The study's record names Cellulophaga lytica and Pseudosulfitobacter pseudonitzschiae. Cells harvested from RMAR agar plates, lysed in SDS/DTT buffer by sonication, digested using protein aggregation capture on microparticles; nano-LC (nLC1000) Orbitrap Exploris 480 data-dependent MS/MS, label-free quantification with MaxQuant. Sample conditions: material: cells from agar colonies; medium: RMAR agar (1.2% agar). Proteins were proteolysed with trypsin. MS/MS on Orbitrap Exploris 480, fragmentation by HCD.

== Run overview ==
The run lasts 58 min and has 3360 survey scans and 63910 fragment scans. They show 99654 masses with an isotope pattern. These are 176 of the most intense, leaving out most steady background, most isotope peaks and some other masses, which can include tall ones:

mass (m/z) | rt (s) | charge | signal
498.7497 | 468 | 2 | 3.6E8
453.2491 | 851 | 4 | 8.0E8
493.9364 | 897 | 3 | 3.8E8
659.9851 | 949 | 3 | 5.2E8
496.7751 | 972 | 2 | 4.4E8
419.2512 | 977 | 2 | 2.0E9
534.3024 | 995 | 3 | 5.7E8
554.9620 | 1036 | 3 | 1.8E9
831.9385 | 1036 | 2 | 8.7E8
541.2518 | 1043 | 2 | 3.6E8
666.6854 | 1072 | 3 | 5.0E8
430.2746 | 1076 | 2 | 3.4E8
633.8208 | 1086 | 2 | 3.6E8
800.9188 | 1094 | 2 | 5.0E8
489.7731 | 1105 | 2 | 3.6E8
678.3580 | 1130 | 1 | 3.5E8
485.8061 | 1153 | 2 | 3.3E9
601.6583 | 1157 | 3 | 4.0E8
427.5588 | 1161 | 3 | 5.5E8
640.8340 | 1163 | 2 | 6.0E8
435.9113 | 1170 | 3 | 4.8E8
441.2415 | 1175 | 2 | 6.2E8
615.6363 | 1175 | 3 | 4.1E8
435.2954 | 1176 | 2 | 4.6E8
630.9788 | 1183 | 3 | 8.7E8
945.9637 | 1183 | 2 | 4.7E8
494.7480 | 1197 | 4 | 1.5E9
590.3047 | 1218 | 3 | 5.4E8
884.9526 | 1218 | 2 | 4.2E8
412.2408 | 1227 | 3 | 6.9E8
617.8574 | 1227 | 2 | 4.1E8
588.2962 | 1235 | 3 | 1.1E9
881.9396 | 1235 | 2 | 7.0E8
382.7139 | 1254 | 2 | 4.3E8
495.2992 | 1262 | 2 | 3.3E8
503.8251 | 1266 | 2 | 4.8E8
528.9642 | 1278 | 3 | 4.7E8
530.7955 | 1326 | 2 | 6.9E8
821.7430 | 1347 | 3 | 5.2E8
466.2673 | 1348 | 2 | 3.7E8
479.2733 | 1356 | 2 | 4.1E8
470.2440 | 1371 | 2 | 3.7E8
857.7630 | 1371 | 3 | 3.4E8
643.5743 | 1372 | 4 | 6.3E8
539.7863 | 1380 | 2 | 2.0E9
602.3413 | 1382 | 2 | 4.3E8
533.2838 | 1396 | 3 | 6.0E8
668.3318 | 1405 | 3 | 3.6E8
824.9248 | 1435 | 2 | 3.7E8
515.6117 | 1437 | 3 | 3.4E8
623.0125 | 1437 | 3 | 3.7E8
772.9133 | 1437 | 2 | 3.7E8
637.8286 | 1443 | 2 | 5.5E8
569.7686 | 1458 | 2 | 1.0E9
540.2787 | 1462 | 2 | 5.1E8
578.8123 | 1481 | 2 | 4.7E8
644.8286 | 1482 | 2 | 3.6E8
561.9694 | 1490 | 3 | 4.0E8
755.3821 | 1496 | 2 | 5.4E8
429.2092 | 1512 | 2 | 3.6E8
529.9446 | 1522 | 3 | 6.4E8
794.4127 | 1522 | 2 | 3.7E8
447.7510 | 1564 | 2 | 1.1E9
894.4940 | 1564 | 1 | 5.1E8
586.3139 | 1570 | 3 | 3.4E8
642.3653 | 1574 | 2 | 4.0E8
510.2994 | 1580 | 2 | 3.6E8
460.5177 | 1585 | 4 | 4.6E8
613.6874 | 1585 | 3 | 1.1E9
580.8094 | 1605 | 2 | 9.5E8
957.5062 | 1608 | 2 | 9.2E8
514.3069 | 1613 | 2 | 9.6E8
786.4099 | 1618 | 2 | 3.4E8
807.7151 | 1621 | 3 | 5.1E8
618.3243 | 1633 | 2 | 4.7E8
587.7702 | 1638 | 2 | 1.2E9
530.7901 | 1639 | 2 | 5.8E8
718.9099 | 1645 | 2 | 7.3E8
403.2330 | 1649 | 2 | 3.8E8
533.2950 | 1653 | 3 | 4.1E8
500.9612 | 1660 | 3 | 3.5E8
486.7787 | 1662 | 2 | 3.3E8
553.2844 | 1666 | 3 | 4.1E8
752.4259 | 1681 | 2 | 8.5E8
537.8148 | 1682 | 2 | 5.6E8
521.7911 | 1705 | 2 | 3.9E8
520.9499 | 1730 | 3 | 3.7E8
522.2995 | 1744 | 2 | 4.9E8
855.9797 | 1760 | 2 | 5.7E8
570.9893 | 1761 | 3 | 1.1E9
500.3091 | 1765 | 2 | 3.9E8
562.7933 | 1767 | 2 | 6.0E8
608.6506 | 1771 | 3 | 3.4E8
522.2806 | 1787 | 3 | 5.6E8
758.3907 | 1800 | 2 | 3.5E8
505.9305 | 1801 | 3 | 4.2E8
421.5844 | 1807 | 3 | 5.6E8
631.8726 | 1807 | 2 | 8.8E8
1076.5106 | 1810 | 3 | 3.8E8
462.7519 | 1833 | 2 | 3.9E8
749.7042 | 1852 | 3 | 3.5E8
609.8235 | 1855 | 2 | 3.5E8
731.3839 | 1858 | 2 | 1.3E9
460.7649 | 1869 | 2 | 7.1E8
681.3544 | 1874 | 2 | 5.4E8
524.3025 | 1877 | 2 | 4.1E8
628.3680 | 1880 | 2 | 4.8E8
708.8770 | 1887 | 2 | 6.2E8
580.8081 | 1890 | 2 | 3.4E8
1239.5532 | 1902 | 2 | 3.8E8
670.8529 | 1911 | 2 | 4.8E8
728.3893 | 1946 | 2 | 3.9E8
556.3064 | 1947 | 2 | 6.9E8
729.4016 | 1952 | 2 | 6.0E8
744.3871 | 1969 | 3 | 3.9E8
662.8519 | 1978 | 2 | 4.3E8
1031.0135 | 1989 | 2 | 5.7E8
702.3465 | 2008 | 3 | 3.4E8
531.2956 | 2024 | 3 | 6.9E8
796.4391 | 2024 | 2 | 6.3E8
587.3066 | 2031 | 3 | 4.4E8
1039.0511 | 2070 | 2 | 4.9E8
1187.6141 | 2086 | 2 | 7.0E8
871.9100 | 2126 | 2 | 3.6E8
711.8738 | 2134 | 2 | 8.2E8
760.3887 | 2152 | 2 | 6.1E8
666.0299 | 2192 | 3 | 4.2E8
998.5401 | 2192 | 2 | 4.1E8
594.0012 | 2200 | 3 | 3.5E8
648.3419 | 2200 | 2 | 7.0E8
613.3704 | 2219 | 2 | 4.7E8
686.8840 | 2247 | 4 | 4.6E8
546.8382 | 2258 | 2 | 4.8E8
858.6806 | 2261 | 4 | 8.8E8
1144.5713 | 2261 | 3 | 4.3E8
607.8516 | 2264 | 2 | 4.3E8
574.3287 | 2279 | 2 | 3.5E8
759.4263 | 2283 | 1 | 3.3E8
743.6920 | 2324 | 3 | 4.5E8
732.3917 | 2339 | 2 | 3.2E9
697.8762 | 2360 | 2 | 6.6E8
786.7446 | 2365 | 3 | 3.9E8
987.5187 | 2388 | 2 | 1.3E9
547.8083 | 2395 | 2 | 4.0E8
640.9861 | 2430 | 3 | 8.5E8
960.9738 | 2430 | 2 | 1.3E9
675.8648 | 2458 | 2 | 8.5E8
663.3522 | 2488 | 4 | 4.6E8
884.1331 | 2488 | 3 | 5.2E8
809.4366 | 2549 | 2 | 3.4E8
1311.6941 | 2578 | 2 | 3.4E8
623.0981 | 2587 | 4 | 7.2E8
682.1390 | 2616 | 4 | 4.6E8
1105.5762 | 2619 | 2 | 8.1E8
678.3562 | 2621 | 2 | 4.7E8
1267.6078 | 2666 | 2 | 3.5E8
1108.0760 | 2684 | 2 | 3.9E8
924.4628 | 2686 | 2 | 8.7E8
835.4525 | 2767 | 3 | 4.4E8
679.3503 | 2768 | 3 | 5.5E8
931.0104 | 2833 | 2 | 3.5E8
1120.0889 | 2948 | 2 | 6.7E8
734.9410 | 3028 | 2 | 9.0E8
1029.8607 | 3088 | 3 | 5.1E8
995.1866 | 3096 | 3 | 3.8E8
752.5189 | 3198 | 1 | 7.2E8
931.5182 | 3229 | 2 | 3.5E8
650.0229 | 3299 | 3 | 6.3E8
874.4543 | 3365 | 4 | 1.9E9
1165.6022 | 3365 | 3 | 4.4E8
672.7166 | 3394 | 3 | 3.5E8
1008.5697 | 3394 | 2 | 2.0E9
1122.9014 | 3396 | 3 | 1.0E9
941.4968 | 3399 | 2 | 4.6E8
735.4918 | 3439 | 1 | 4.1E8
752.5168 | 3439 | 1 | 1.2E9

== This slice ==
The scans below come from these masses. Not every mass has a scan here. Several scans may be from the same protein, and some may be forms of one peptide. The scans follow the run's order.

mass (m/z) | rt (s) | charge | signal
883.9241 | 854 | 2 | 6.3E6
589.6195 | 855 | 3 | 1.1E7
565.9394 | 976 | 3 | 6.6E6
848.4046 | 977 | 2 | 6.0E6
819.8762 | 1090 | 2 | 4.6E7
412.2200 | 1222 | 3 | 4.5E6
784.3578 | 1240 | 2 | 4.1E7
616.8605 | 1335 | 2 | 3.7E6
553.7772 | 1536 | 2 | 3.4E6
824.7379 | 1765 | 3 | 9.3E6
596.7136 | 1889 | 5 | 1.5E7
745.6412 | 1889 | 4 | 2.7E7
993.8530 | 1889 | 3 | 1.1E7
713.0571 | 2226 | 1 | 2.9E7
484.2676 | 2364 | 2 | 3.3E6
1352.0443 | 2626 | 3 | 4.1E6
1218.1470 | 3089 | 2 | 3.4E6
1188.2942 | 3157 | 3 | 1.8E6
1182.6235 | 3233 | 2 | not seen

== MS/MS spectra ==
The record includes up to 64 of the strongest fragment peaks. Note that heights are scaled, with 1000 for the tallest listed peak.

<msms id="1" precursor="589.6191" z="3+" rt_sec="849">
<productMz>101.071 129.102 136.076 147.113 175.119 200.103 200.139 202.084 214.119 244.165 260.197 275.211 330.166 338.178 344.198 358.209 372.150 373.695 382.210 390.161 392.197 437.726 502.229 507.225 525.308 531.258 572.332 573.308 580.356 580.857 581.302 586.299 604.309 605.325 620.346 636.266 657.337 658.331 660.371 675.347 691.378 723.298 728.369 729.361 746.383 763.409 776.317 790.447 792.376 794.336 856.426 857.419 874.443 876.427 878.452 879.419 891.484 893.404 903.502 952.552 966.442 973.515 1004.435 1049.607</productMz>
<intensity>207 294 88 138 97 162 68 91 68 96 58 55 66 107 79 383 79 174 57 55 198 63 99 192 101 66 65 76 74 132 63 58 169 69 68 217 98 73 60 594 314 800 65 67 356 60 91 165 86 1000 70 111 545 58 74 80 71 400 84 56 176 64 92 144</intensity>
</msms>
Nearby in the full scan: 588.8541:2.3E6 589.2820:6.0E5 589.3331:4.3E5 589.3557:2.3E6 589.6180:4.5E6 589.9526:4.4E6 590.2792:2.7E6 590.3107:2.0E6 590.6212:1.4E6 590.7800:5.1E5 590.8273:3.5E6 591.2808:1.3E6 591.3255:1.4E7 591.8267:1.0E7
Best hit: KNTPYAAQVASEDC[+71.0371]AK (90%)
Ions assigned:
794.336: y7
723.298: y6
675.347: b6
874.443: b8
893.404: y8
746.383: b7
129.102: y1-18
636.266: y5
101.071: immonium Q
392.197: y3
507.225: y4
373.695: b7^2+
604.309: b5
200.103: internal AQ
147.113: y1
857.419: b8-17
338.178: b6^2+
502.229: y9-18^2+
657.337: b6-18
1004.435: y9-17
136.076: immonium Y
856.426: b8-18
200.139: y2-18
729.361: b7-17
531.258: internal PYAAQ
728.369: b7-18
973.515: b9
437.726: b8^2+
586.299: b5-18
Likely also present: SSNTVAYVPNK (2+, m/z 590.31): y3 358.209, b4 390.161, y5 620.346, y6 691.378, y7 790.447

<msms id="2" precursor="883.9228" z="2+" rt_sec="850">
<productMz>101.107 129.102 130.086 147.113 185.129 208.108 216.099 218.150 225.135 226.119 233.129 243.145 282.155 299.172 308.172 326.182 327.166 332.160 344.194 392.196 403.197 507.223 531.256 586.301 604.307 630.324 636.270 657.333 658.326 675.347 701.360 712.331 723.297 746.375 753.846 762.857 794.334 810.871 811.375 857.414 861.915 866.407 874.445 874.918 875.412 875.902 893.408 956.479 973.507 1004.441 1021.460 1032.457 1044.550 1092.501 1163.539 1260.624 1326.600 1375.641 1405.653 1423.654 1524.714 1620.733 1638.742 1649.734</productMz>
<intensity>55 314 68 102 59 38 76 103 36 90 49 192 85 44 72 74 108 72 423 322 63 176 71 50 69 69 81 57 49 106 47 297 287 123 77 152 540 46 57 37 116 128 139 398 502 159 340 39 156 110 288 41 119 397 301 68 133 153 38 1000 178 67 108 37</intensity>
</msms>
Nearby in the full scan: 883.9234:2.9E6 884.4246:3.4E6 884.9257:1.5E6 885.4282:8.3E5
Same neutral mass as scan 1, at another charge and at about the same time. Recurring here: that scan's b9, y1, y3, y4, y5, y6, y7 and y8.
Best hit: KNTPYAAQVASEDC[+71.0371]AK (90%)
Ions assigned:
1423.654: y13
794.334: y7
875.412: precursor-17^2+
344.194: b3
874.918: precursor-18^2+
1092.501: y10
893.408: y8
392.196: y3
129.102: y1-18
1163.539: y11
712.331: y13^2+
1021.460: y9
723.297: y6
243.145: b2
1524.714: y14
507.223: y4
973.507: b9
1375.641: b13
762.857: y14^2+
874.445: b8
1326.600: y12
746.375: b7
1044.550: b10
1004.441: y9-17
1638.742: y15
327.166: b3-17
675.347: b6
218.150: y2
147.113: y1
226.119: b2-17
636.270: y5
753.846: y14-18^2+
216.099: internal NT
326.182: b3-18
332.160: internal PYA
531.256: internal PYAAQ
604.307: b5
630.324: internal PYAAQV
130.086: y1-17
1260.624: b12
1620.733: b15
403.197: internal PYAA
657.333: b6-18
811.375: y15-17^2+
101.107: a1
586.301: b5-18
658.326: b6-17
810.871: b15^2+
299.172: internal AQV
956.479: b9-17
1405.653: y13-18
857.414: b8-17
225.135: b2-18

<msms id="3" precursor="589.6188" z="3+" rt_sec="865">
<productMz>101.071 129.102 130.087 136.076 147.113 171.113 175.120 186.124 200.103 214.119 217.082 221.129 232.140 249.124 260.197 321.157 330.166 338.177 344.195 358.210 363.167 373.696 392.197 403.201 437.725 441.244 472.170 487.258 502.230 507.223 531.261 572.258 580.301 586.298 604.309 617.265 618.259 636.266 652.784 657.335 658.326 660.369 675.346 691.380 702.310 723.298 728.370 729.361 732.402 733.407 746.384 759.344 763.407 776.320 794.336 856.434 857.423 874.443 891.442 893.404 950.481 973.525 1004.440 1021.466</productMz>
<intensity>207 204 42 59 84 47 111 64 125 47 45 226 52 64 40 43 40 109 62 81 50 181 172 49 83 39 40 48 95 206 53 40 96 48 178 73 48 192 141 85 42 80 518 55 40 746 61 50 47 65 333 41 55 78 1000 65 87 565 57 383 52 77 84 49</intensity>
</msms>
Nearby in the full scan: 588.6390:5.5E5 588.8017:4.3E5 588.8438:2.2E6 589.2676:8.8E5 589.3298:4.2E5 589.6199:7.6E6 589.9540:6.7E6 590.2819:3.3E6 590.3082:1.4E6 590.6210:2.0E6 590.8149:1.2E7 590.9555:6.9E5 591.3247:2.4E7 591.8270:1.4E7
Same precursor as scan 1 and at about the same time. Shared peaks include that scan's b8^2+, y1, y3, y4, y5, y6, y7 and y8.
Best hit: KNTPYAAQVASEDC[+71.0371]AK (90%)
Ions assigned:
794.336: y7
723.298: y6
874.443: b8
675.346: b6
893.404: y8
746.384: b7
221.129: b4^2+
101.071: immonium Q
507.223: y4
129.102: y1-18
636.266: y5
373.696: b7^2+
604.309: b5
392.197: y3
200.103: internal AQ
338.177: b6^2+
502.230: y9-18^2+
857.423: b8-17
657.335: b6-18
1004.440: y9-17
147.113: y1
437.725: b8^2+
776.320: y7-18
856.434: b8-18
344.195: b3
728.370: b7-18
136.076: immonium Y
729.361: b7-17
1021.466: y9
403.201: internal PYAA
586.298: b5-18
618.259: y5-18
487.258: b9^2+
171.113: internal VA
217.082: internal SE
658.326: b6-17
130.087: y1-17
441.244: b4

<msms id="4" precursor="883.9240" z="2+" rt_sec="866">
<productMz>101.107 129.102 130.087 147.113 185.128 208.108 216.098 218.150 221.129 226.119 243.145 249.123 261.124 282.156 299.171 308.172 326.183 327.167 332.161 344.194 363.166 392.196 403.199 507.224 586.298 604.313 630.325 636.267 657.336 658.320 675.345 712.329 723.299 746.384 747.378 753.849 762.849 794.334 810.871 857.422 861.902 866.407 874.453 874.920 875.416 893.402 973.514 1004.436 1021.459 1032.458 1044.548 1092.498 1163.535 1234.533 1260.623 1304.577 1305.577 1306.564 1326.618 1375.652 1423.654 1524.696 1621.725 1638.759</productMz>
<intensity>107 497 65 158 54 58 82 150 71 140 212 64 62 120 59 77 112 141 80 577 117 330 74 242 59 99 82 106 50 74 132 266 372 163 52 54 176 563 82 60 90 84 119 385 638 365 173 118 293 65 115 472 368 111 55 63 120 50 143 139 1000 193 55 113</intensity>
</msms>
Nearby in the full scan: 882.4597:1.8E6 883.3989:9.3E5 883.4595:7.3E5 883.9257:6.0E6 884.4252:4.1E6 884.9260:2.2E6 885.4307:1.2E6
The same neutral mass as scan 3, at another charge and at about the same time. The peaks in common include that scan's y1, y3, y4, y5, y6, y7, y8 and y9.
Best hit: KNTPYAAQVASEDC[+71.0371]AK (90%)
Ions assigned:
1423.654: y13
875.416: precursor-17^2+
344.194: b3
794.334: y7
129.102: y1-18
1092.498: y10
874.920: precursor-18^2+
723.299: y6
1163.535: y11
893.402: y8
392.196: y3
1021.459: y9
712.329: y13^2+
507.224: y4
243.145: b2
1524.696: y14
762.849: y14^2+
973.514: b9
746.384: b7
147.113: y1
218.150: y2
1326.618: y12
327.167: b3-17
226.119: b2-17
1375.652: b13
675.345: b6
874.453: b8
1004.436: y9-17
1044.548: b10
1638.759: y15
326.183: b3-18
101.107: a1
636.267: y5
604.313: b5
216.098: internal NT
810.871: b15^2+
630.325: internal PYAAQV
332.161: internal PYA
403.199: internal PYAA
658.320: b6-17
130.087: y1-17
261.124: internal PY
857.422: b8-17
586.298: b5-18
299.171: internal AQV
1621.725: y15-17
1260.623: b12
753.849: y14-18^2+
657.336: b6-18

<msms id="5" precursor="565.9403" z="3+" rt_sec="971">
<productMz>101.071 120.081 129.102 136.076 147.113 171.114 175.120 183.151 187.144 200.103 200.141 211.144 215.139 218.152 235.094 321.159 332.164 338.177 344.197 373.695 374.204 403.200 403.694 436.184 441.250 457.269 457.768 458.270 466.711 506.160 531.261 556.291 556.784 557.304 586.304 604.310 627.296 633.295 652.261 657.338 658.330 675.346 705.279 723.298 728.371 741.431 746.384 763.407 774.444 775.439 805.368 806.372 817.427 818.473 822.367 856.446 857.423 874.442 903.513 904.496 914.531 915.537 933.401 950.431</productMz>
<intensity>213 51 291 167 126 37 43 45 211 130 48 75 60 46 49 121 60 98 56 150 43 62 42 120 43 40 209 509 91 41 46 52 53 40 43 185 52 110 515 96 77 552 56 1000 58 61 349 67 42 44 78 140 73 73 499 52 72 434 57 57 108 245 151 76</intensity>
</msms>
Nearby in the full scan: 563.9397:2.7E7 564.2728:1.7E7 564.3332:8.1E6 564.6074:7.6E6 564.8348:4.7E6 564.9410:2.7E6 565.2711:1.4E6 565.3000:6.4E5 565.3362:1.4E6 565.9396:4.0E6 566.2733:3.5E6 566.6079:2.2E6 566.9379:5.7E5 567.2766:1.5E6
Against scan 2, this peptide measures about 71.03 Da lighter. Shared peaks include that scan's b3, b5, b6, b7, b8, y1 and y2. Moved by the same mass: scan 2's y3 to 321.159, y4 to 436.184, y6 to 652.261, y7 to 723.298, y8 to 822.367.
Best hit: KNTPYAAQVASEDCAK (90%)
Ions assigned:
723.298: y7
675.346: b6
652.261: y6
822.367: y8
874.442: b8
746.384: b7
129.102: y1-18
101.071: immonium Q
604.310: b5
136.076: immonium Y
933.401: y9-17
373.695: b7^2+
200.103: internal AQ
147.113: y1
321.159: y3
436.184: y4
338.177: b6^2+
657.338: b6-18
466.711: y9-18^2+
950.431: y9
857.423: b8-17
403.200: internal PYAA
728.371: b7-18
344.197: b3
200.141: y2-18
218.152: y2
586.304: b5-18
441.250: b4
171.114: internal VA

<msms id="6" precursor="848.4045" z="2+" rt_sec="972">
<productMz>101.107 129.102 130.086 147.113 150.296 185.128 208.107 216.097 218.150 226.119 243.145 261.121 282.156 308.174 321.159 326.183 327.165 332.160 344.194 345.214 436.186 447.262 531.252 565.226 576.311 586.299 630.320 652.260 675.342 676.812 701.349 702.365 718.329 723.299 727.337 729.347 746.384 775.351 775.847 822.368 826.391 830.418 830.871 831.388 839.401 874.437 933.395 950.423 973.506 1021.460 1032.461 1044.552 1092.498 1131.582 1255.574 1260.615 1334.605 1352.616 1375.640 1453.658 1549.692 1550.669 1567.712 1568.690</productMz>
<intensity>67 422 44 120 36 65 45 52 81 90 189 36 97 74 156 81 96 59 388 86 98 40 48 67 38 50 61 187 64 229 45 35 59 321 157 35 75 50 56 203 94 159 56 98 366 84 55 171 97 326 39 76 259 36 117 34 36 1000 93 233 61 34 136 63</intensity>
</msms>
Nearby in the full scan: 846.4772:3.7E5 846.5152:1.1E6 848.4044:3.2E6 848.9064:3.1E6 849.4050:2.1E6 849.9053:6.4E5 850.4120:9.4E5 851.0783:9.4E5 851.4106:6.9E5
The same neutral mass as scan 5, at another charge and at about the same time. Recurring here: that scan's y1, y2, y3, y4, y6, y7, y8 and y9.
Best hit: KNTPYAAQVASEDCAK (90%)
Ions assigned:
1352.616: y13
129.102: y1-18
344.194: b3
839.401: precursor-18^2+
1021.460: y10
723.299: y7
1092.498: y11
1453.658: y14
676.812: y13^2+
822.368: y8
243.145: b2
652.260: y6
950.423: y9
727.337: y14^2+
321.159: y3
1567.712: y15
147.113: y1
1255.574: y12
436.186: y4
973.506: b9
327.165: b3-17
1375.640: b13
226.119: b2-17
874.437: b8
218.150: y2
326.183: b3-18
1044.552: b10
746.384: b7
101.107: a1
565.226: y5
675.342: b6
1549.692: b15
630.320: internal PYAAQV
718.329: y14-18^2+
332.160: internal PYA
775.847: y15-17^2+
933.395: y9-17
216.097: internal NT
775.351: b15^2+
586.299: b5-18
130.086: y1-17
1131.582: b11
1334.605: y13-18
261.121: internal PY
729.347: b7-17
1260.615: b12
1550.669: y15-17

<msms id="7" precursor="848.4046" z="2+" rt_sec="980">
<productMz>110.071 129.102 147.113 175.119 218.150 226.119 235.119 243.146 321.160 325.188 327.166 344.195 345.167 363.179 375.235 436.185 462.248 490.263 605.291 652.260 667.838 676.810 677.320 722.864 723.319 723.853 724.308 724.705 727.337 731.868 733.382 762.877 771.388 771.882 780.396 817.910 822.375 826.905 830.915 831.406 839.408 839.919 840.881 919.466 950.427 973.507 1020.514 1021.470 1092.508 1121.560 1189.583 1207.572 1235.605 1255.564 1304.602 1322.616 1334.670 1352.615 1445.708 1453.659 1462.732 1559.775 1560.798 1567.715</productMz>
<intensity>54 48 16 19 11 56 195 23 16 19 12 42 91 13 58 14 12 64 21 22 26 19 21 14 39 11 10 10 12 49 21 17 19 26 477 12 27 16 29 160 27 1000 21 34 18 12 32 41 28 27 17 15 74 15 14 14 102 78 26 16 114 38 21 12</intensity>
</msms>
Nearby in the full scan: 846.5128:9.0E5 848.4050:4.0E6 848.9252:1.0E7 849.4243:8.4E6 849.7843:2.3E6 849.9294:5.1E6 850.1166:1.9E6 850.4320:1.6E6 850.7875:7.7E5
The same precursor as scan 6 and at about the same time. Shared peaks include that scan's y10, y11, y12, y13, y13^2+, y14, y14^2+ and y15.
Best hit: KNTPYAAQVASEDCAK (90%)
Ions assigned:
1352.615: y13
226.119: b2-17
129.102: y1-18
344.195: b3
1021.470: y10
1092.508: y11
822.375: y8
839.408: precursor-18^2+
243.146: b2
652.260: y6
676.810: y13^2+
950.427: y9
147.113: y1
1453.659: y14
321.160: y3
1255.564: y12
436.185: y4
1567.715: y15
973.507: b9
727.337: y14^2+
327.166: b3-17
218.150: y2

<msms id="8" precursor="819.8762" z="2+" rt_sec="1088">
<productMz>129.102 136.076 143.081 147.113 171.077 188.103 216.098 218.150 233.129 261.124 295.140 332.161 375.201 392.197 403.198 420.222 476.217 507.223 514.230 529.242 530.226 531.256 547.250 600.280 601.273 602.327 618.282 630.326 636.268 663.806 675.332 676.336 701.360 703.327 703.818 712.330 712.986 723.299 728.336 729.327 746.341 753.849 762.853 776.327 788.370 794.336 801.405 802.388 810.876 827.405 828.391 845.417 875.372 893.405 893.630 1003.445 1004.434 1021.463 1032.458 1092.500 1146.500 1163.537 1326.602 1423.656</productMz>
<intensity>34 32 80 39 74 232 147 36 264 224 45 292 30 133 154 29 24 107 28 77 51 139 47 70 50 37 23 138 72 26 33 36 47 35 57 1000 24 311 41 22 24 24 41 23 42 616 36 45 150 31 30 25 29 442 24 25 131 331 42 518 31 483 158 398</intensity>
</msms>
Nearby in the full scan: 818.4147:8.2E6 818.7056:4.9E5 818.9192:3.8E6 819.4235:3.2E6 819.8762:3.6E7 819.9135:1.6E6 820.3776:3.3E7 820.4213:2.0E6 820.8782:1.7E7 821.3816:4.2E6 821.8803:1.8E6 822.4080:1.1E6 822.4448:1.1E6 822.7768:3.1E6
Against scan 2, the neutral mass is about 128.09 Da lighter. The peaks in common include scan 2's y8, y9, y10, y11, y12, y13, y13^2+ and y14^2+. Shifted by that mass: scan 2's b3 to 216.098 (b2 here), b5 to 476.217 (b4 here), b6 to 547.250 (b5 here), b8 to 746.341 (b7 here), b9 to 845.417 (b8 here).
Best hit: NTPYAAQVASEDC[+71.0371]AK (90%)
Ions assigned:
712.330: y13^2+
794.336: y7
1092.500: y10
1163.537: y11
893.405: y8
1423.656: y13
1021.463: y9
723.299: y6
332.161: internal PYA
233.129: internal PY-28
188.103: a2
261.124: internal PY
1326.602: y12
403.198: internal PYAA
810.876: precursor-18^2+
216.098: b2
531.256: internal PYAAQ
630.326: internal PYAAQV
392.197: y3
1004.434: y9-17
507.223: y4
143.081: internal AA
529.242: b5-18
636.268: y5
600.280: b6-18
703.818: y13-17^2+
530.226: b5-17
547.250: b5
295.140: b3-18
762.853: y14^2+
728.336: b7-18
147.113: y1
218.150: y2
703.327: y13-18^2+
129.102: y1-18
136.076: immonium Y
827.405: b8-18
828.391: b8-17
663.806: y12^2+
1003.445: y9-18
845.417: b8
746.341: b7
753.849: y14-18^2+
476.217: b4
776.327: y7-18
729.327: b7-17

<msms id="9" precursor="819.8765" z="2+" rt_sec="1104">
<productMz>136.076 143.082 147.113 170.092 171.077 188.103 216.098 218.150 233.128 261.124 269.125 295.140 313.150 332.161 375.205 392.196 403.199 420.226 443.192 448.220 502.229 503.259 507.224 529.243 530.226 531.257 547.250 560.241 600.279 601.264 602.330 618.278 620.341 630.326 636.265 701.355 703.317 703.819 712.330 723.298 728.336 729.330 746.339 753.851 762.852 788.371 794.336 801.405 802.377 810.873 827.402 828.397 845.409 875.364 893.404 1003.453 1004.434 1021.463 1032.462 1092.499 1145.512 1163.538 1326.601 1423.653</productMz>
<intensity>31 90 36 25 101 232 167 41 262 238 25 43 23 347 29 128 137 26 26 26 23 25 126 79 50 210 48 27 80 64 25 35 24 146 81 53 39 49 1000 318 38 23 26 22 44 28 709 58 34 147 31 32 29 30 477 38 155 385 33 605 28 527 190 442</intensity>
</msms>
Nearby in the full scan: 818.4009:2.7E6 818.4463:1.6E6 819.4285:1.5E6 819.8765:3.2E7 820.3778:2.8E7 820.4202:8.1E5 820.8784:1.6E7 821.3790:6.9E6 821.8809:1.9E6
The same precursor as scan 8 and at about the same time. Recurring here: that scan's y8, y9, y10, y11, y12, y13, y13^2+ and y14^2+.
Best hit: NTPYAAQVASEDC[+71.0371]AK (90%)
Ions assigned:
712.330: y13^2+
794.336: y7
1092.499: y10
1163.538: y11
893.404: y8
1423.653: y13
1021.463: y9
332.161: internal PYA
723.298: y6
233.128: internal PY-28
261.124: internal PY
188.103: a2
531.257: internal PYAAQ
1326.601: y12
216.098: b2
1004.434: y9-17
810.873: precursor-18^2+
630.326: internal PYAAQV
403.199: internal PYAA
392.196: y3
507.224: y4
143.082: internal AA
636.265: y5
600.279: b6-18
529.243: b5-18
601.264: b6-17
530.226: b5-17
703.819: y13-17^2+
547.250: b5
762.852: y14^2+
295.140: b3-18
218.150: y2
728.336: b7-18
1003.453: y9-18
147.113: y1
827.402: b8-18
136.076: immonium Y
845.409: b8
502.229: y9-18^2+
313.150: b3
753.851: y14-18^2+

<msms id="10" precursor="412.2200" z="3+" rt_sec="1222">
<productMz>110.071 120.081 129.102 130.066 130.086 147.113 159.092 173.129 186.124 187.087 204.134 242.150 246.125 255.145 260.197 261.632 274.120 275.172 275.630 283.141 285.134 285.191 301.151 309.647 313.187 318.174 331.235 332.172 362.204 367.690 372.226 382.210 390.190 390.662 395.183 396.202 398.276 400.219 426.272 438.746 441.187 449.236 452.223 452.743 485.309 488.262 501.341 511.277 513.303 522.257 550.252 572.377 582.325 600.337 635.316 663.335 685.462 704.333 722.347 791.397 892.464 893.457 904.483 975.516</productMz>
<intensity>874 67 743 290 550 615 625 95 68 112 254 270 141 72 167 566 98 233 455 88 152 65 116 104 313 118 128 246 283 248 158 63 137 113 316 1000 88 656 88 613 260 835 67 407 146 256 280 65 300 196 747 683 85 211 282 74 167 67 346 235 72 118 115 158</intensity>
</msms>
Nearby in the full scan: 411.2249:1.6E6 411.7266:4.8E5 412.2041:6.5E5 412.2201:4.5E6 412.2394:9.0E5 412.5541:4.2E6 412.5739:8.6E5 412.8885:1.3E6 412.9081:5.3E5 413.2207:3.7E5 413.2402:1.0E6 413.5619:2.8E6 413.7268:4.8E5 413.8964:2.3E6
Best hit: KGDVISWSSAGK (99%)
Ions assigned:
449.236: y5
129.102: y1-18
400.219: b4
159.092: immonium W
147.113: y1
130.086: y1-17
722.347: y7
513.303: b5
362.204: y4
635.316: y6
204.134: y2
275.172: y3
600.337: b6
372.226: a4
485.309: a5
301.151: b3
309.647: y6-17^2+
283.141: b3-18
582.325: b6-18
186.124: b2
704.333: y7-18
382.210: b4-18
Likely also present: HFQHLAGLAIK (3+, m/z 412.24): y2 260.197, b2 285.134, y3 331.235, y5 501.341, b4 550.252, y6 572.377, b5 663.335, y7 685.462, b7 791.397, b8 904.483, b9 975.516

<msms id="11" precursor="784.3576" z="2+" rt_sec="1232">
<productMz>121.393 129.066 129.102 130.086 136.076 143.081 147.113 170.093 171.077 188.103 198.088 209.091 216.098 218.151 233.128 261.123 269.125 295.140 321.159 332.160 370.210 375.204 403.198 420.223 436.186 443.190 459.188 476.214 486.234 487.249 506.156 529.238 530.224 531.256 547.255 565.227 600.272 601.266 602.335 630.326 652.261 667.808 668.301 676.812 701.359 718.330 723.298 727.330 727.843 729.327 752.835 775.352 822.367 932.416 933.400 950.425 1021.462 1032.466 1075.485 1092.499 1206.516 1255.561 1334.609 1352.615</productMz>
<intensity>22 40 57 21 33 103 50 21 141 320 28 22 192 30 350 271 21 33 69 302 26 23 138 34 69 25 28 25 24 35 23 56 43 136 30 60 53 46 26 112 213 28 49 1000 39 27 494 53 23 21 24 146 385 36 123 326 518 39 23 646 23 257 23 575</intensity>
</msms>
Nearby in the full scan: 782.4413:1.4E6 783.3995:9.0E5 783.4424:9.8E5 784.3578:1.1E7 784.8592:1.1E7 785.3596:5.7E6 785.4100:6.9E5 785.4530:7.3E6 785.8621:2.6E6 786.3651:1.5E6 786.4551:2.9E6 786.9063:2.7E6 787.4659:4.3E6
Compared with scan 8, this peptide measures about 71.04 Da lighter. Shared peaks include that scan's b2, b4, b5, y1 and y2. Shifted by that mass: scan 8's y3 to 321.159, y4 to 436.186, y5 to 565.227, y6 to 652.261, y7 to 723.298.
Best hit: NTPYAAQVASEDCAK (90%)
Ions assigned:
676.812: y13^2+
1092.499: y11
1352.615: y13
1021.462: y10
723.298: y7
822.367: y8
233.128: internal PY-28
950.425: y9
188.103: a2
332.160: internal PYA
261.123: internal PY
1255.561: y12
652.261: y6
216.098: b2
775.352: precursor-18^2+
403.198: internal PYAA
531.256: internal PYAAQ
933.400: y9-17
630.326: internal PYAAQV
143.081: internal AA
321.159: y3
436.186: y4
565.227: y5
129.102: y1-18
529.238: b5-18
600.272: b6-18
727.330: y14^2+
147.113: y1
668.301: y13-17^2+
601.266: b6-17
530.224: b5-17
932.416: y9-18
295.140: b3-18
136.076: immonium Y
218.151: y2
547.255: b5
198.088: b2-18
667.808: y13-18^2+
459.188: b4-17
718.330: y14-18^2+
370.210: internal AAQV
476.214: b4
1334.609: y13-18
130.086: y1-17
729.327: b7-17

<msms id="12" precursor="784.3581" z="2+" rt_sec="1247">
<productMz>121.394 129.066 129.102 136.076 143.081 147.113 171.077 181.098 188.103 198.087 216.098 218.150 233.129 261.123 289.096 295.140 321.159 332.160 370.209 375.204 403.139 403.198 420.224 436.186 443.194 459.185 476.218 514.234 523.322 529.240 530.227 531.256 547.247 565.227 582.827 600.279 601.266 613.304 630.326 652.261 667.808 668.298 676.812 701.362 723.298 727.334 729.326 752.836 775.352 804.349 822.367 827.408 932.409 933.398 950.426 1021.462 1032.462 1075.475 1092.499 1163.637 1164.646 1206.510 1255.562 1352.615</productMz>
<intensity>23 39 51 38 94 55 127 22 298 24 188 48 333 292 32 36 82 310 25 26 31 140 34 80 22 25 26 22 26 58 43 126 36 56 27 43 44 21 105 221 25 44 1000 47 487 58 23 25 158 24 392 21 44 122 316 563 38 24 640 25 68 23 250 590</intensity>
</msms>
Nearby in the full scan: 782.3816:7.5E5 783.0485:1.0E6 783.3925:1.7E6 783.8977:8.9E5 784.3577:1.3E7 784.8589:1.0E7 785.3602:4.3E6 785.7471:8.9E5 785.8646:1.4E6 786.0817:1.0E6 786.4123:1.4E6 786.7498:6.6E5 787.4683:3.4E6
The same precursor as scan 11 and at about the same time. Shared peaks include that scan's y8, y9, y10, y11, y12, y13, y13^2+ and y14^2+.
Best hit: NTPYAAQVASEDCAK (90%)
Ions assigned:
676.812: y13^2+
1092.499: y11
1352.615: y13
1021.462: y10
723.298: y7
822.367: y8
233.129: internal PY-28
950.426: y9
332.160: internal PYA
188.103: a2
261.123: internal PY
1255.562: y12
652.261: y6
216.098: b2
775.352: precursor-18^2+
403.198: internal PYAA
531.256: internal PYAAQ
933.398: y9-17
630.326: internal PYAAQV
143.081: internal AA
321.159: y3
436.186: y4
727.334: y14^2+
529.240: b5-18
565.227: y5
147.113: y1
129.102: y1-18
218.150: y2
601.266: b6-17
668.298: y13-17^2+
932.409: y9-18
600.279: b6-18
530.227: b5-17
136.076: immonium Y
295.140: b3-18
547.247: b5
476.218: b4
667.808: y13-18^2+
370.209: internal AAQV
459.185: b4-17
804.349: y8-18
1075.475: y11-17
198.087: b2-18
729.326: b7-17
827.408: b8-18

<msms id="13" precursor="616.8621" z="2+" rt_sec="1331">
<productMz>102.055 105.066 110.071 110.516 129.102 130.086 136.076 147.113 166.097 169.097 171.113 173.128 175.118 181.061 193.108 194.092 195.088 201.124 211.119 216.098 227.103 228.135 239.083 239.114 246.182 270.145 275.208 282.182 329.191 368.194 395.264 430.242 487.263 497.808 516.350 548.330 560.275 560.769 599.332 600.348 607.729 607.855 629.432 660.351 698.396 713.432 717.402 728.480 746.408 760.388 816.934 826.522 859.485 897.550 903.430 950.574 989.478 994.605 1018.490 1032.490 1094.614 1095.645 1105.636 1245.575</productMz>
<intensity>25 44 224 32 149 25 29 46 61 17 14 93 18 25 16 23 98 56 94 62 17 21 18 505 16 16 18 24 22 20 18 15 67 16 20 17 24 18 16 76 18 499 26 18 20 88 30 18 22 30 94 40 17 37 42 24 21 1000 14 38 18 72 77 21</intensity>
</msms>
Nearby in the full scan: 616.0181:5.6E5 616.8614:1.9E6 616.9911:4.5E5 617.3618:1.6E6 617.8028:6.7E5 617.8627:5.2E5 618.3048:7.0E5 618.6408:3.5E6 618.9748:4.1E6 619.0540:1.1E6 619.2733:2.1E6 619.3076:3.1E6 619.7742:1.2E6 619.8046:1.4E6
Best hit: HTPAILIGTPGR (99%)
Ions assigned:
994.605: y10
239.114: b2
607.855: precursor-18^2+
110.071: immonium H
211.119: a2
713.432: y7
600.348: y6
1095.645: y11
487.263: y5
826.522: y8
897.550: y9
282.182: internal PAI
329.191: y3
395.264: internal PAIL
175.118: y1
169.097: internal PA
548.330: y11^2+
497.808: y10^2+
270.145: internal TPA
430.242: y4
171.113: internal IG

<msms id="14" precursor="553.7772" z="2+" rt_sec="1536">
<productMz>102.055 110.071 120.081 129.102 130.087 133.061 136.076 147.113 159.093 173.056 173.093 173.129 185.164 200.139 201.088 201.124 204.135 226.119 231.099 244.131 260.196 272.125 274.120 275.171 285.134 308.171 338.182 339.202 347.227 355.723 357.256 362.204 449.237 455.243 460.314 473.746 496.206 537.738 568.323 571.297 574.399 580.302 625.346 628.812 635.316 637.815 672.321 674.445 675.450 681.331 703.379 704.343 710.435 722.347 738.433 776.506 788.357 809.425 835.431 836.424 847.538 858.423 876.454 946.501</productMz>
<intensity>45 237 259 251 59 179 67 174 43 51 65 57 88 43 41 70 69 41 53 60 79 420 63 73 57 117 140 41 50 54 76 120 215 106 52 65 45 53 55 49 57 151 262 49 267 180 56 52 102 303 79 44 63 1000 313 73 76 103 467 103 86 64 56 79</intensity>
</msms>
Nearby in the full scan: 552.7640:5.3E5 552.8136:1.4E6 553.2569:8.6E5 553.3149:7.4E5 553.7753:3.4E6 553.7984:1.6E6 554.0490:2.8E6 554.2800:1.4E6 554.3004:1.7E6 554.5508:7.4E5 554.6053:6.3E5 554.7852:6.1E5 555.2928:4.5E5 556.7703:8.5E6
Relative to scan 10, this peptide measures about 128.10 Da lighter. The peaks in common include that scan's y1, y2, y3, y4, y5, y6 and y7. Shifted by that mass: scan 10's b3 to 173.056 (b2 here), b4 to 272.125 (b3 here).
Best hit: GDVISWSSAGK (99%)
Ions assigned:
722.347: y7
835.431: y8
272.125: b3
635.316: y6
129.102: y1-18
449.237: y5
147.113: y1
362.204: y4
275.171: y3
204.135: y2
244.131: a3
130.087: y1-17
173.056: b2
704.343: y7-18
159.093: immonium W

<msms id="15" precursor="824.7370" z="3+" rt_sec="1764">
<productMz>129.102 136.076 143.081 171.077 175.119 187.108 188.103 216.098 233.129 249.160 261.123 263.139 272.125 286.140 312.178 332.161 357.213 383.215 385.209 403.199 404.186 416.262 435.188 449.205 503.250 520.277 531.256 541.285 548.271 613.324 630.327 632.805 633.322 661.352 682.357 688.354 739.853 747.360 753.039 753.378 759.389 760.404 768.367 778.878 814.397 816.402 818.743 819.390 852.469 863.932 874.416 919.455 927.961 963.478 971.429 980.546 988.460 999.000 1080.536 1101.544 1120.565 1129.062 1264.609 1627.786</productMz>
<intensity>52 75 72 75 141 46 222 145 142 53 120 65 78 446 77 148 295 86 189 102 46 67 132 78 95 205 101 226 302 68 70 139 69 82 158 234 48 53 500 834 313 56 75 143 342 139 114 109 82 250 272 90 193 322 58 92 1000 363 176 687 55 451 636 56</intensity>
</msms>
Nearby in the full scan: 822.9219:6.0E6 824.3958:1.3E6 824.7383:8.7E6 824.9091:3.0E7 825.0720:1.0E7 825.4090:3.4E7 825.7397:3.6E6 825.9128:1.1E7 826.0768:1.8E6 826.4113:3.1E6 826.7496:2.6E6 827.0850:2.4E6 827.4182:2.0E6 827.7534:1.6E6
Compared with scan 9, the neutral mass is about 833.45 Da heavier. Shared peaks include that scan's b2. Moved by the same mass, divided by the ion's charge: that scan's y7 to 1627.786 (y15 here), y13^2+ to 1129.062 (y21^2+ here).
Best hit: NTPYAAQVASEDC[+71.0371]AKVAHEAGLR (90%)
Ions assigned:
753.378: y21^3+ isotope
753.039: y21^3+
1129.062: y21^2+
999.000: y19^2+
814.397: y15^2+
963.478: y18^2+
863.932: y16^2+
188.103: a2
927.961: y17^2+
1080.536: y20^2+
682.357: y6
332.161: internal PYA
216.098: b2
778.878: y14^2+
175.119: y1
403.199: internal PYAA
531.256: internal PYAAQ
919.455: y17-17^2+
852.469: y8
136.076: immonium Y
630.327: internal PYAAQV
613.324: y11^2+
416.262: y4
1627.786: y15
Likely also present: LGDVYINDAFGTAHR (2+, m/z 824.91): b3 286.140, y2 312.178, y3 383.215, b4 385.209, y5 541.285, b5 548.271, b6 661.352, y6 688.354, y7 759.389, y8 874.416, y9 988.460, y10 1101.544, y11 1264.609

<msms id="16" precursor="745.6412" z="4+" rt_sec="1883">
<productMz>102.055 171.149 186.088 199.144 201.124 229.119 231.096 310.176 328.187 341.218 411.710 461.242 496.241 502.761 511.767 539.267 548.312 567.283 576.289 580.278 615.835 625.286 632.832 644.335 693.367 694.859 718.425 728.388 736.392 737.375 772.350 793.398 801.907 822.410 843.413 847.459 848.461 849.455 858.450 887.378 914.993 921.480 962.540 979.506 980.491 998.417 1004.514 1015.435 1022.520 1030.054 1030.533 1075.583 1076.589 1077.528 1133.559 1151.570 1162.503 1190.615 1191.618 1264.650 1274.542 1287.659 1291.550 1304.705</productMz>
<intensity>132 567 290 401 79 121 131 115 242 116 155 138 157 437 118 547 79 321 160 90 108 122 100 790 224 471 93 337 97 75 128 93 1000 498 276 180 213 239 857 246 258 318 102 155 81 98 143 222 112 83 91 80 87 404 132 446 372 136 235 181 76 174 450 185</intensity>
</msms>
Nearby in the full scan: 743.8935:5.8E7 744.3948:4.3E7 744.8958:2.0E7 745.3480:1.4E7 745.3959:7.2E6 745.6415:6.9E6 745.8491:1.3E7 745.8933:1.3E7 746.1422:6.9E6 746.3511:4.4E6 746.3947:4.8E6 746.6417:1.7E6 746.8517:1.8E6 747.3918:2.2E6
Best hit: AIHNSGIEVTEIIDVTPLPHN[+0.9840]GC[+71.0371]RPPK (90%)
Ions assigned:
801.907: y14^2+
858.450: y15^2+
644.335: y11^2+
539.267: y9^2+
822.410: b8
694.859: y12^2+
1151.570: b11
502.761: b10-18^2+
1077.528: y9
728.388: y6
567.283: b11-18^2+
921.480: b9
843.413: y7
914.993: y16^2+
328.187: internal IDV
1191.618: y21-18^2+
693.367: b7
1264.650: b12
1287.659: y11
576.289: b11^2+
979.506: y17^2+
411.710: b8^2+
1004.514: b10-18
461.242: b9^2+
1190.615: y10
102.055: immonium E
1133.559: b11-18
231.096: internal TE
229.119: internal EV
511.767: b10^2+
341.218: y3
1022.520: b10
632.832: b12^2+
793.398: y14-17^2+
580.278: b6
201.124: internal VT

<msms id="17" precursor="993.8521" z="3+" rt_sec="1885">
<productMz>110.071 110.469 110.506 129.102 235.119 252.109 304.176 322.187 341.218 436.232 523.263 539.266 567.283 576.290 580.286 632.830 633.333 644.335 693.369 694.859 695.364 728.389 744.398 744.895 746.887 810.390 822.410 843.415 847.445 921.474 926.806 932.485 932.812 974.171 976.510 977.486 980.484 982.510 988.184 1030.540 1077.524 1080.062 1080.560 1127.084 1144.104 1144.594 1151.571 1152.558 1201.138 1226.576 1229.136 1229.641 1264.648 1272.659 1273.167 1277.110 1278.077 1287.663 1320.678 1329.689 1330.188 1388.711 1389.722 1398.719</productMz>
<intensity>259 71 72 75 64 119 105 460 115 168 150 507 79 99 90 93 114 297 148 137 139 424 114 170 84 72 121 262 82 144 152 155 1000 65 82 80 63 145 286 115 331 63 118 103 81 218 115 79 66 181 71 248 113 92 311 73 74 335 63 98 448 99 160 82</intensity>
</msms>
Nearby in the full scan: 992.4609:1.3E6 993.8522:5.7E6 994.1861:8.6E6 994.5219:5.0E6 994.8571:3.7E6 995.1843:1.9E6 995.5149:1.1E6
Same neutral mass as scan 16, in a different charge state and at about the same time. The peaks in common include scan 16's y3, y6, y7, y9, y9^2+, y11, y11^2+ and y12^2+.
Best hit: AIHNSGIEVTEIIDVTPLPHN[+0.9840]GC[+71.0371]RPPK (90%)
Ions assigned:
539.266: y9^2+
322.187: b3
728.389: y6
1287.663: y11
1077.524: y9
644.335: y11^2+
988.184: precursor-17^3+
843.415: y7
110.071: immonium H
744.895: y13^2+ isotope
436.232: b4
1389.722: y12 isotope
523.263: b5
693.369: b7
921.474: b9
695.364: y12^2+ isotope
694.859: y12^2+
822.410: b8
252.109: internal HN
341.218: y3
1151.571: b11
633.333: b12^2+ isotope
744.398: y13^2+
1264.648: b12
304.176: b3-18
576.290: b11^2+
1388.711: y12
1329.689: y24^2+
632.830: b12^2+
1272.659: y23^2+
580.286: b6
746.887: b14^2+
1144.104: y20^2+
567.283: b11-18^2+
129.102: y1-18
1229.136: y22^2+
235.119: internal PH
1320.678: y24-18^2+
980.484: y8

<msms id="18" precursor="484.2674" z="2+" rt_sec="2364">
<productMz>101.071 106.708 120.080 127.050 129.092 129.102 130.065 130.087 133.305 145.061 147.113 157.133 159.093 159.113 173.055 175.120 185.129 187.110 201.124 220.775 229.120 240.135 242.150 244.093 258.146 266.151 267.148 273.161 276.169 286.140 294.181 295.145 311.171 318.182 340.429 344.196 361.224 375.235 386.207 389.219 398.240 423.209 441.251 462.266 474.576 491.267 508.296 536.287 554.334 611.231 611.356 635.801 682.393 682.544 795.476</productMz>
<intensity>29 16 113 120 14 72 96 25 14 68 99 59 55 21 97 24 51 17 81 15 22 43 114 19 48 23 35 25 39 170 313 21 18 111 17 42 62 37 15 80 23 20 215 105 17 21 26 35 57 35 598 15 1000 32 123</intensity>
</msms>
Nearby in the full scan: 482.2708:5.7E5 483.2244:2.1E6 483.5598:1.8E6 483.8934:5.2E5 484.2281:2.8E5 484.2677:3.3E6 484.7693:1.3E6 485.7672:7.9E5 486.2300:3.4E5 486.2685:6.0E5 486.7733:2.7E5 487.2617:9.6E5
Best hit: GDIAGLFFK (99%)
Ions assigned:
682.393: y6
611.356: y5
294.181: y2
441.251: y3
286.140: b3
795.476: y7
242.150: internal IAG
120.080: immonium F
318.182: internal GLF
147.113: y1
173.055: b2
201.124: internal DI-28
389.219: internal AGLF
129.102: y1-18
145.061: a2
157.133: internal IA-28
554.334: y4
185.129: internal IA
258.146: a3
276.169: y2-18
267.148: internal FF-28
130.087: y1-17
398.240: y7^2+
229.120: internal DI
295.145: internal FF

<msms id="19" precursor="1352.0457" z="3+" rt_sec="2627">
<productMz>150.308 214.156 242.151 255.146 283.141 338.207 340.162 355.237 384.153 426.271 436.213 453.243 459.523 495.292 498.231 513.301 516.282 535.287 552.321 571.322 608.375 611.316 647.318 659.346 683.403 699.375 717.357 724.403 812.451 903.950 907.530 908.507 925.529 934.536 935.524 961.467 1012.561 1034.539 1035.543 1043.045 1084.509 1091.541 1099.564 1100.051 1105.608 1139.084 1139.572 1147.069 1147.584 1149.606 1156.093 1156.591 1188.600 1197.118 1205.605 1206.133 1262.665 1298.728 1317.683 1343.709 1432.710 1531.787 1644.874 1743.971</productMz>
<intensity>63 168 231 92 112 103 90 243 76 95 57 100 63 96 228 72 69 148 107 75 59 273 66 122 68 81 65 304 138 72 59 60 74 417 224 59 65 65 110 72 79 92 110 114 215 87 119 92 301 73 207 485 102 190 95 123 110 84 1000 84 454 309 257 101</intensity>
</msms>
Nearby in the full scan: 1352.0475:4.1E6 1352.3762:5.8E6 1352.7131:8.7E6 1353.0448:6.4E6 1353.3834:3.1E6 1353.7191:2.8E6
Best hit: QLIASGLELSSKADENTTGPANLVIVDPDGNPILLDQHV (99%)
Ions assigned:
1317.683: y12
1156.591: b23^2+ isotope
1432.710: y13
934.536: y8
1531.787: y14
724.403: y6
1147.584: b23-17^2+
611.316: y5
1644.874: y15
355.237: b3
242.151: b2
498.231: y4
1105.608: y10
1156.093: b23^2+
1197.118: b24-17^2+
214.156: a2
812.451: b8
659.346: y12^2+
283.141: internal PAN
1099.564: b22^2+
552.321: b6-18
338.207: b3-17
495.292: b5-18
1205.605: b24^2+
426.271: b4
1147.069: b23-18^2+
255.146: y2
340.162: internal GPAN
1298.728: b13
384.153: internal PDGN
925.529: b9
513.301: b5
516.282: y9-17^2+
683.403: b7
1012.561: b10
908.507: b9-17
907.530: b9-18
608.375: internal PANLVI

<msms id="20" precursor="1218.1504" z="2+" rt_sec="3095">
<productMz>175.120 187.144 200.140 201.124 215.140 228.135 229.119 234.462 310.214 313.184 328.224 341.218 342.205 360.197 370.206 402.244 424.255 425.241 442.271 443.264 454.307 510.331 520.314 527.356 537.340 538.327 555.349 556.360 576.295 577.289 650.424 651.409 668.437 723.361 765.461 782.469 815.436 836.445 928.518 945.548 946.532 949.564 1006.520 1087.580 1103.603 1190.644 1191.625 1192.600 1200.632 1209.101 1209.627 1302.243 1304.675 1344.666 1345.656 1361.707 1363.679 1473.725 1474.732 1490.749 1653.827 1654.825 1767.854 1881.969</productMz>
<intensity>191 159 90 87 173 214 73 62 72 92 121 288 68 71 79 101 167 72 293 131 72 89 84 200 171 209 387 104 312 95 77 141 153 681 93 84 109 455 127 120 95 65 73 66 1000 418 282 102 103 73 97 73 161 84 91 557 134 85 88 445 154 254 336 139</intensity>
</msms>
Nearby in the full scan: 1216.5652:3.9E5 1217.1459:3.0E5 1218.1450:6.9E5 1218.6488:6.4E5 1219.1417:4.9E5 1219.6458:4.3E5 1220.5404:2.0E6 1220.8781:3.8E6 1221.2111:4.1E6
Best hit: TLLNLLNYEGNSPGIIFC[+71.0371]NLR (90%)
Ions assigned:
1103.603: y9
723.361: y5
1361.707: y12
836.445: y6
1490.749: y13
1190.644: y10
555.349: b5
1767.854: y15
576.295: y4
442.271: b4
341.218: internal LLN
1654.825: y14 isotope
228.135: internal LN
538.327: b5-17
527.356: a5
175.120: y1
215.140: b2
537.340: b5-18
424.255: b4-18
1304.675: y11
187.144: a2
1653.827: y14
668.437: b6
651.409: b6-17
928.518: b8-17
328.224: b3
945.548: b8
402.244: y3
1209.627: precursor-17^2+
765.461: b7-17
200.140: internal LN-28
1474.732: y13-17 isotope
1473.725: y13-17
1344.666: y12-17
782.469: b7
650.424: b6-18
454.307: internal LLNL
310.214: b3-18
425.241: b4-17

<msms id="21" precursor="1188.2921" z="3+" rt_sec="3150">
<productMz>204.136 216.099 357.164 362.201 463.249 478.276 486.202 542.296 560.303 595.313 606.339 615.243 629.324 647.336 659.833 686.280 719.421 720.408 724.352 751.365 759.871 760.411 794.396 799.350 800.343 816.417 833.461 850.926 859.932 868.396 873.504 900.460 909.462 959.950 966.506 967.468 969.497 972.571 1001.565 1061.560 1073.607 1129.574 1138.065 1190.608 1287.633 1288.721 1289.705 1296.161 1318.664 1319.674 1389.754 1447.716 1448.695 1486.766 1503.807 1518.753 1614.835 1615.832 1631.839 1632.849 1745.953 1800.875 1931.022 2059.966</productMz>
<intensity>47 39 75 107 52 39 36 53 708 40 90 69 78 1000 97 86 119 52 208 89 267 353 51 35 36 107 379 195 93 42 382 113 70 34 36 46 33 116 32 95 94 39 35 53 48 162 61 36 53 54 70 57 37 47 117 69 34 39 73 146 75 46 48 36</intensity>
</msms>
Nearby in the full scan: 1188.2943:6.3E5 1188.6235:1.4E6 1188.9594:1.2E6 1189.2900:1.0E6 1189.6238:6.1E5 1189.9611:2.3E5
Best hit: LNIHQLNPMQEEALSVIENTTNTVLLSPTGTGK (99%)
Ions assigned:
647.336: y7
560.303: y6
873.504: y9
833.461: b7
760.411: y8
759.871: b13^2+
724.352: b12^2+
850.926: b15-18^2+
1288.721: y13
1632.849: y16
719.421: b6
1503.807: y15
972.571: y10
900.460: b16-18^2+
816.417: b14^2+
362.201: y4
659.833: b11^2+
1061.560: b9
1073.607: y11
859.932: b15^2+
606.339: b5
751.365: b13-17^2+
686.280: internal PMQEEA
629.324: y7-18
1745.953: y17
1631.839: b14
909.462: b16^2+
1389.754: y14
1518.753: b13
615.243: internal PMQEE
1447.716: b12
1319.674: b11 isotope
1318.664: b11
542.296: y6-18
463.249: y5
1287.633: b23-17^2+
1931.022: b17
1486.766: y15-17
204.136: y2
1800.875: b16-17
595.313: b10^2+
216.099: internal NT
1615.832: y16-17
1129.574: b20-17^2+
478.276: b4
486.202: internal PMQE
1296.161: b23^2+
966.506: y19^2+
1138.065: b20^2+
1614.835: y16-18

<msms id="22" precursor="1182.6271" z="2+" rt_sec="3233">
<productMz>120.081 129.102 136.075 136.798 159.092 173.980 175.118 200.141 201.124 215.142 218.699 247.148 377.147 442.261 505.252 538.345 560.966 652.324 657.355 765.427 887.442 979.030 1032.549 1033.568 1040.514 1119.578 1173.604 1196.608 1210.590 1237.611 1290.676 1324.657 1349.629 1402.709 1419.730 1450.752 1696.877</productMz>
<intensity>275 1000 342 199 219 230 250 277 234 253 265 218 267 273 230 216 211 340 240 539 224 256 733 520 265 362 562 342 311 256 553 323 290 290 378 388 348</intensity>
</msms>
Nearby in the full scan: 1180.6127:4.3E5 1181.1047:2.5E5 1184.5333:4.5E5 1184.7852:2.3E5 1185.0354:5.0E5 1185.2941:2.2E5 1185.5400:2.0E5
Compared with scan 20, this peptide measures about 71.05 Da lighter. Recurring here: scan 20's b2, b4 and y1. Shifted by that mass: scan 20's y4 to 505.252, y5 to 652.324, y9 to 1032.549, y10 to 1119.578, y12 to 1290.676.
Best hit: TLLNLLNYEGNSPGIIFCNLR (90%)
Ions assigned:
1032.549: y9
1173.604: precursor-18^2+
1290.676: y12
1419.730: y13
1119.578: y10
136.075: immonium Y
652.324: y5
120.081: immonium F
442.261: b4
215.142: b2
175.118: y1
505.252: y4

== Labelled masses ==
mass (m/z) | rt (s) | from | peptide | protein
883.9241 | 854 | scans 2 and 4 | KNTPYAAQVASEDC[+71.0371]AK | rpsK
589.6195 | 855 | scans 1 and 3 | KNTPYAAQVASEDC[+71.0371]AK | rpsK
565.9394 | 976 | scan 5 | KNTPYAAQVASEDCAK | rpsK
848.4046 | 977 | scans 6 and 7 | KNTPYAAQVASEDCAK | rpsK
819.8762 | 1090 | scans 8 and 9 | NTPYAAQVASEDC[+71.0371]AK | rpsK
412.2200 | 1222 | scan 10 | KGDVISWSSAGK | rpsK
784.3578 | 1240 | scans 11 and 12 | NTPYAAQVASEDCAK | rpsK
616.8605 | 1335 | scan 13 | HTPAILIGTPGR | DEAD/DEAH box helicase domain protein (F0RBK1)
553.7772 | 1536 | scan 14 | GDVISWSSAGK | rpsK
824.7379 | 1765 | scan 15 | NTPYAAQVASEDC[+71.0371]AKVAHEAGLR | rpsK
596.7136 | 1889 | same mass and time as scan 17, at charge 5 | AIHNSGIEVTEIIDVTPLPHN[+0.9840]GC[+71.0371]RPPK | rpsK
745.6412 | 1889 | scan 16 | AIHNSGIEVTEIIDVTPLPHN[+0.9840]GC[+71.0371]RPPK | rpsK
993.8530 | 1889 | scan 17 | AIHNSGIEVTEIIDVTPLPHN[+0.9840]GC[+71.0371]RPPK | rpsK
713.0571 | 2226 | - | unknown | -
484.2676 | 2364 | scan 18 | GDIAGLFFK | DEAD/DEAH box helicase domain protein (F0RBK1)
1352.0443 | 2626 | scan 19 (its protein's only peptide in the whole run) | QLIASGLELSSKADENTTGPANLVIVDPDGNPILLDQHV | Glyoxalase/bleomycin resistance protein/dioxygenase (F0RE75) (rests on one peptide)
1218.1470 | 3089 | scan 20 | TLLNLLNYEGNSPGIIFC[+71.0371]NLR | DEAD/DEAH box helicase domain protein (F0RBK1)
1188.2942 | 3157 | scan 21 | LNIHQLNPMQEEALSVIENTTNTVLLSPTGTGK | DEAD/DEAH box helicase domain protein (F0RBK1)
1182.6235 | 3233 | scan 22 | TLLNLLNYEGNSPGIIFCNLR | DEAD/DEAH box helicase domain protein (F0RBK1)

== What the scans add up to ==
- Scans 1, 2, 3, 4, 5, 6, 7, 8, 9, 10, 11, 12, 14, 15, 16 and 17: 6 peptides of Small ribosomal subunit protein uS11 (rpsK, F0RF16). These scans cover residues 39-50, 58-81 and 100-126 of its 130 residues.
- Scans 13, 18, 20, 21 and 22: 4 peptides of DEAD/DEAH box helicase domain protein (Celly_2834, F0RBK1). These scans cover residues 15-47, 112-123, 219-239 and 378-386 of its 436 residues.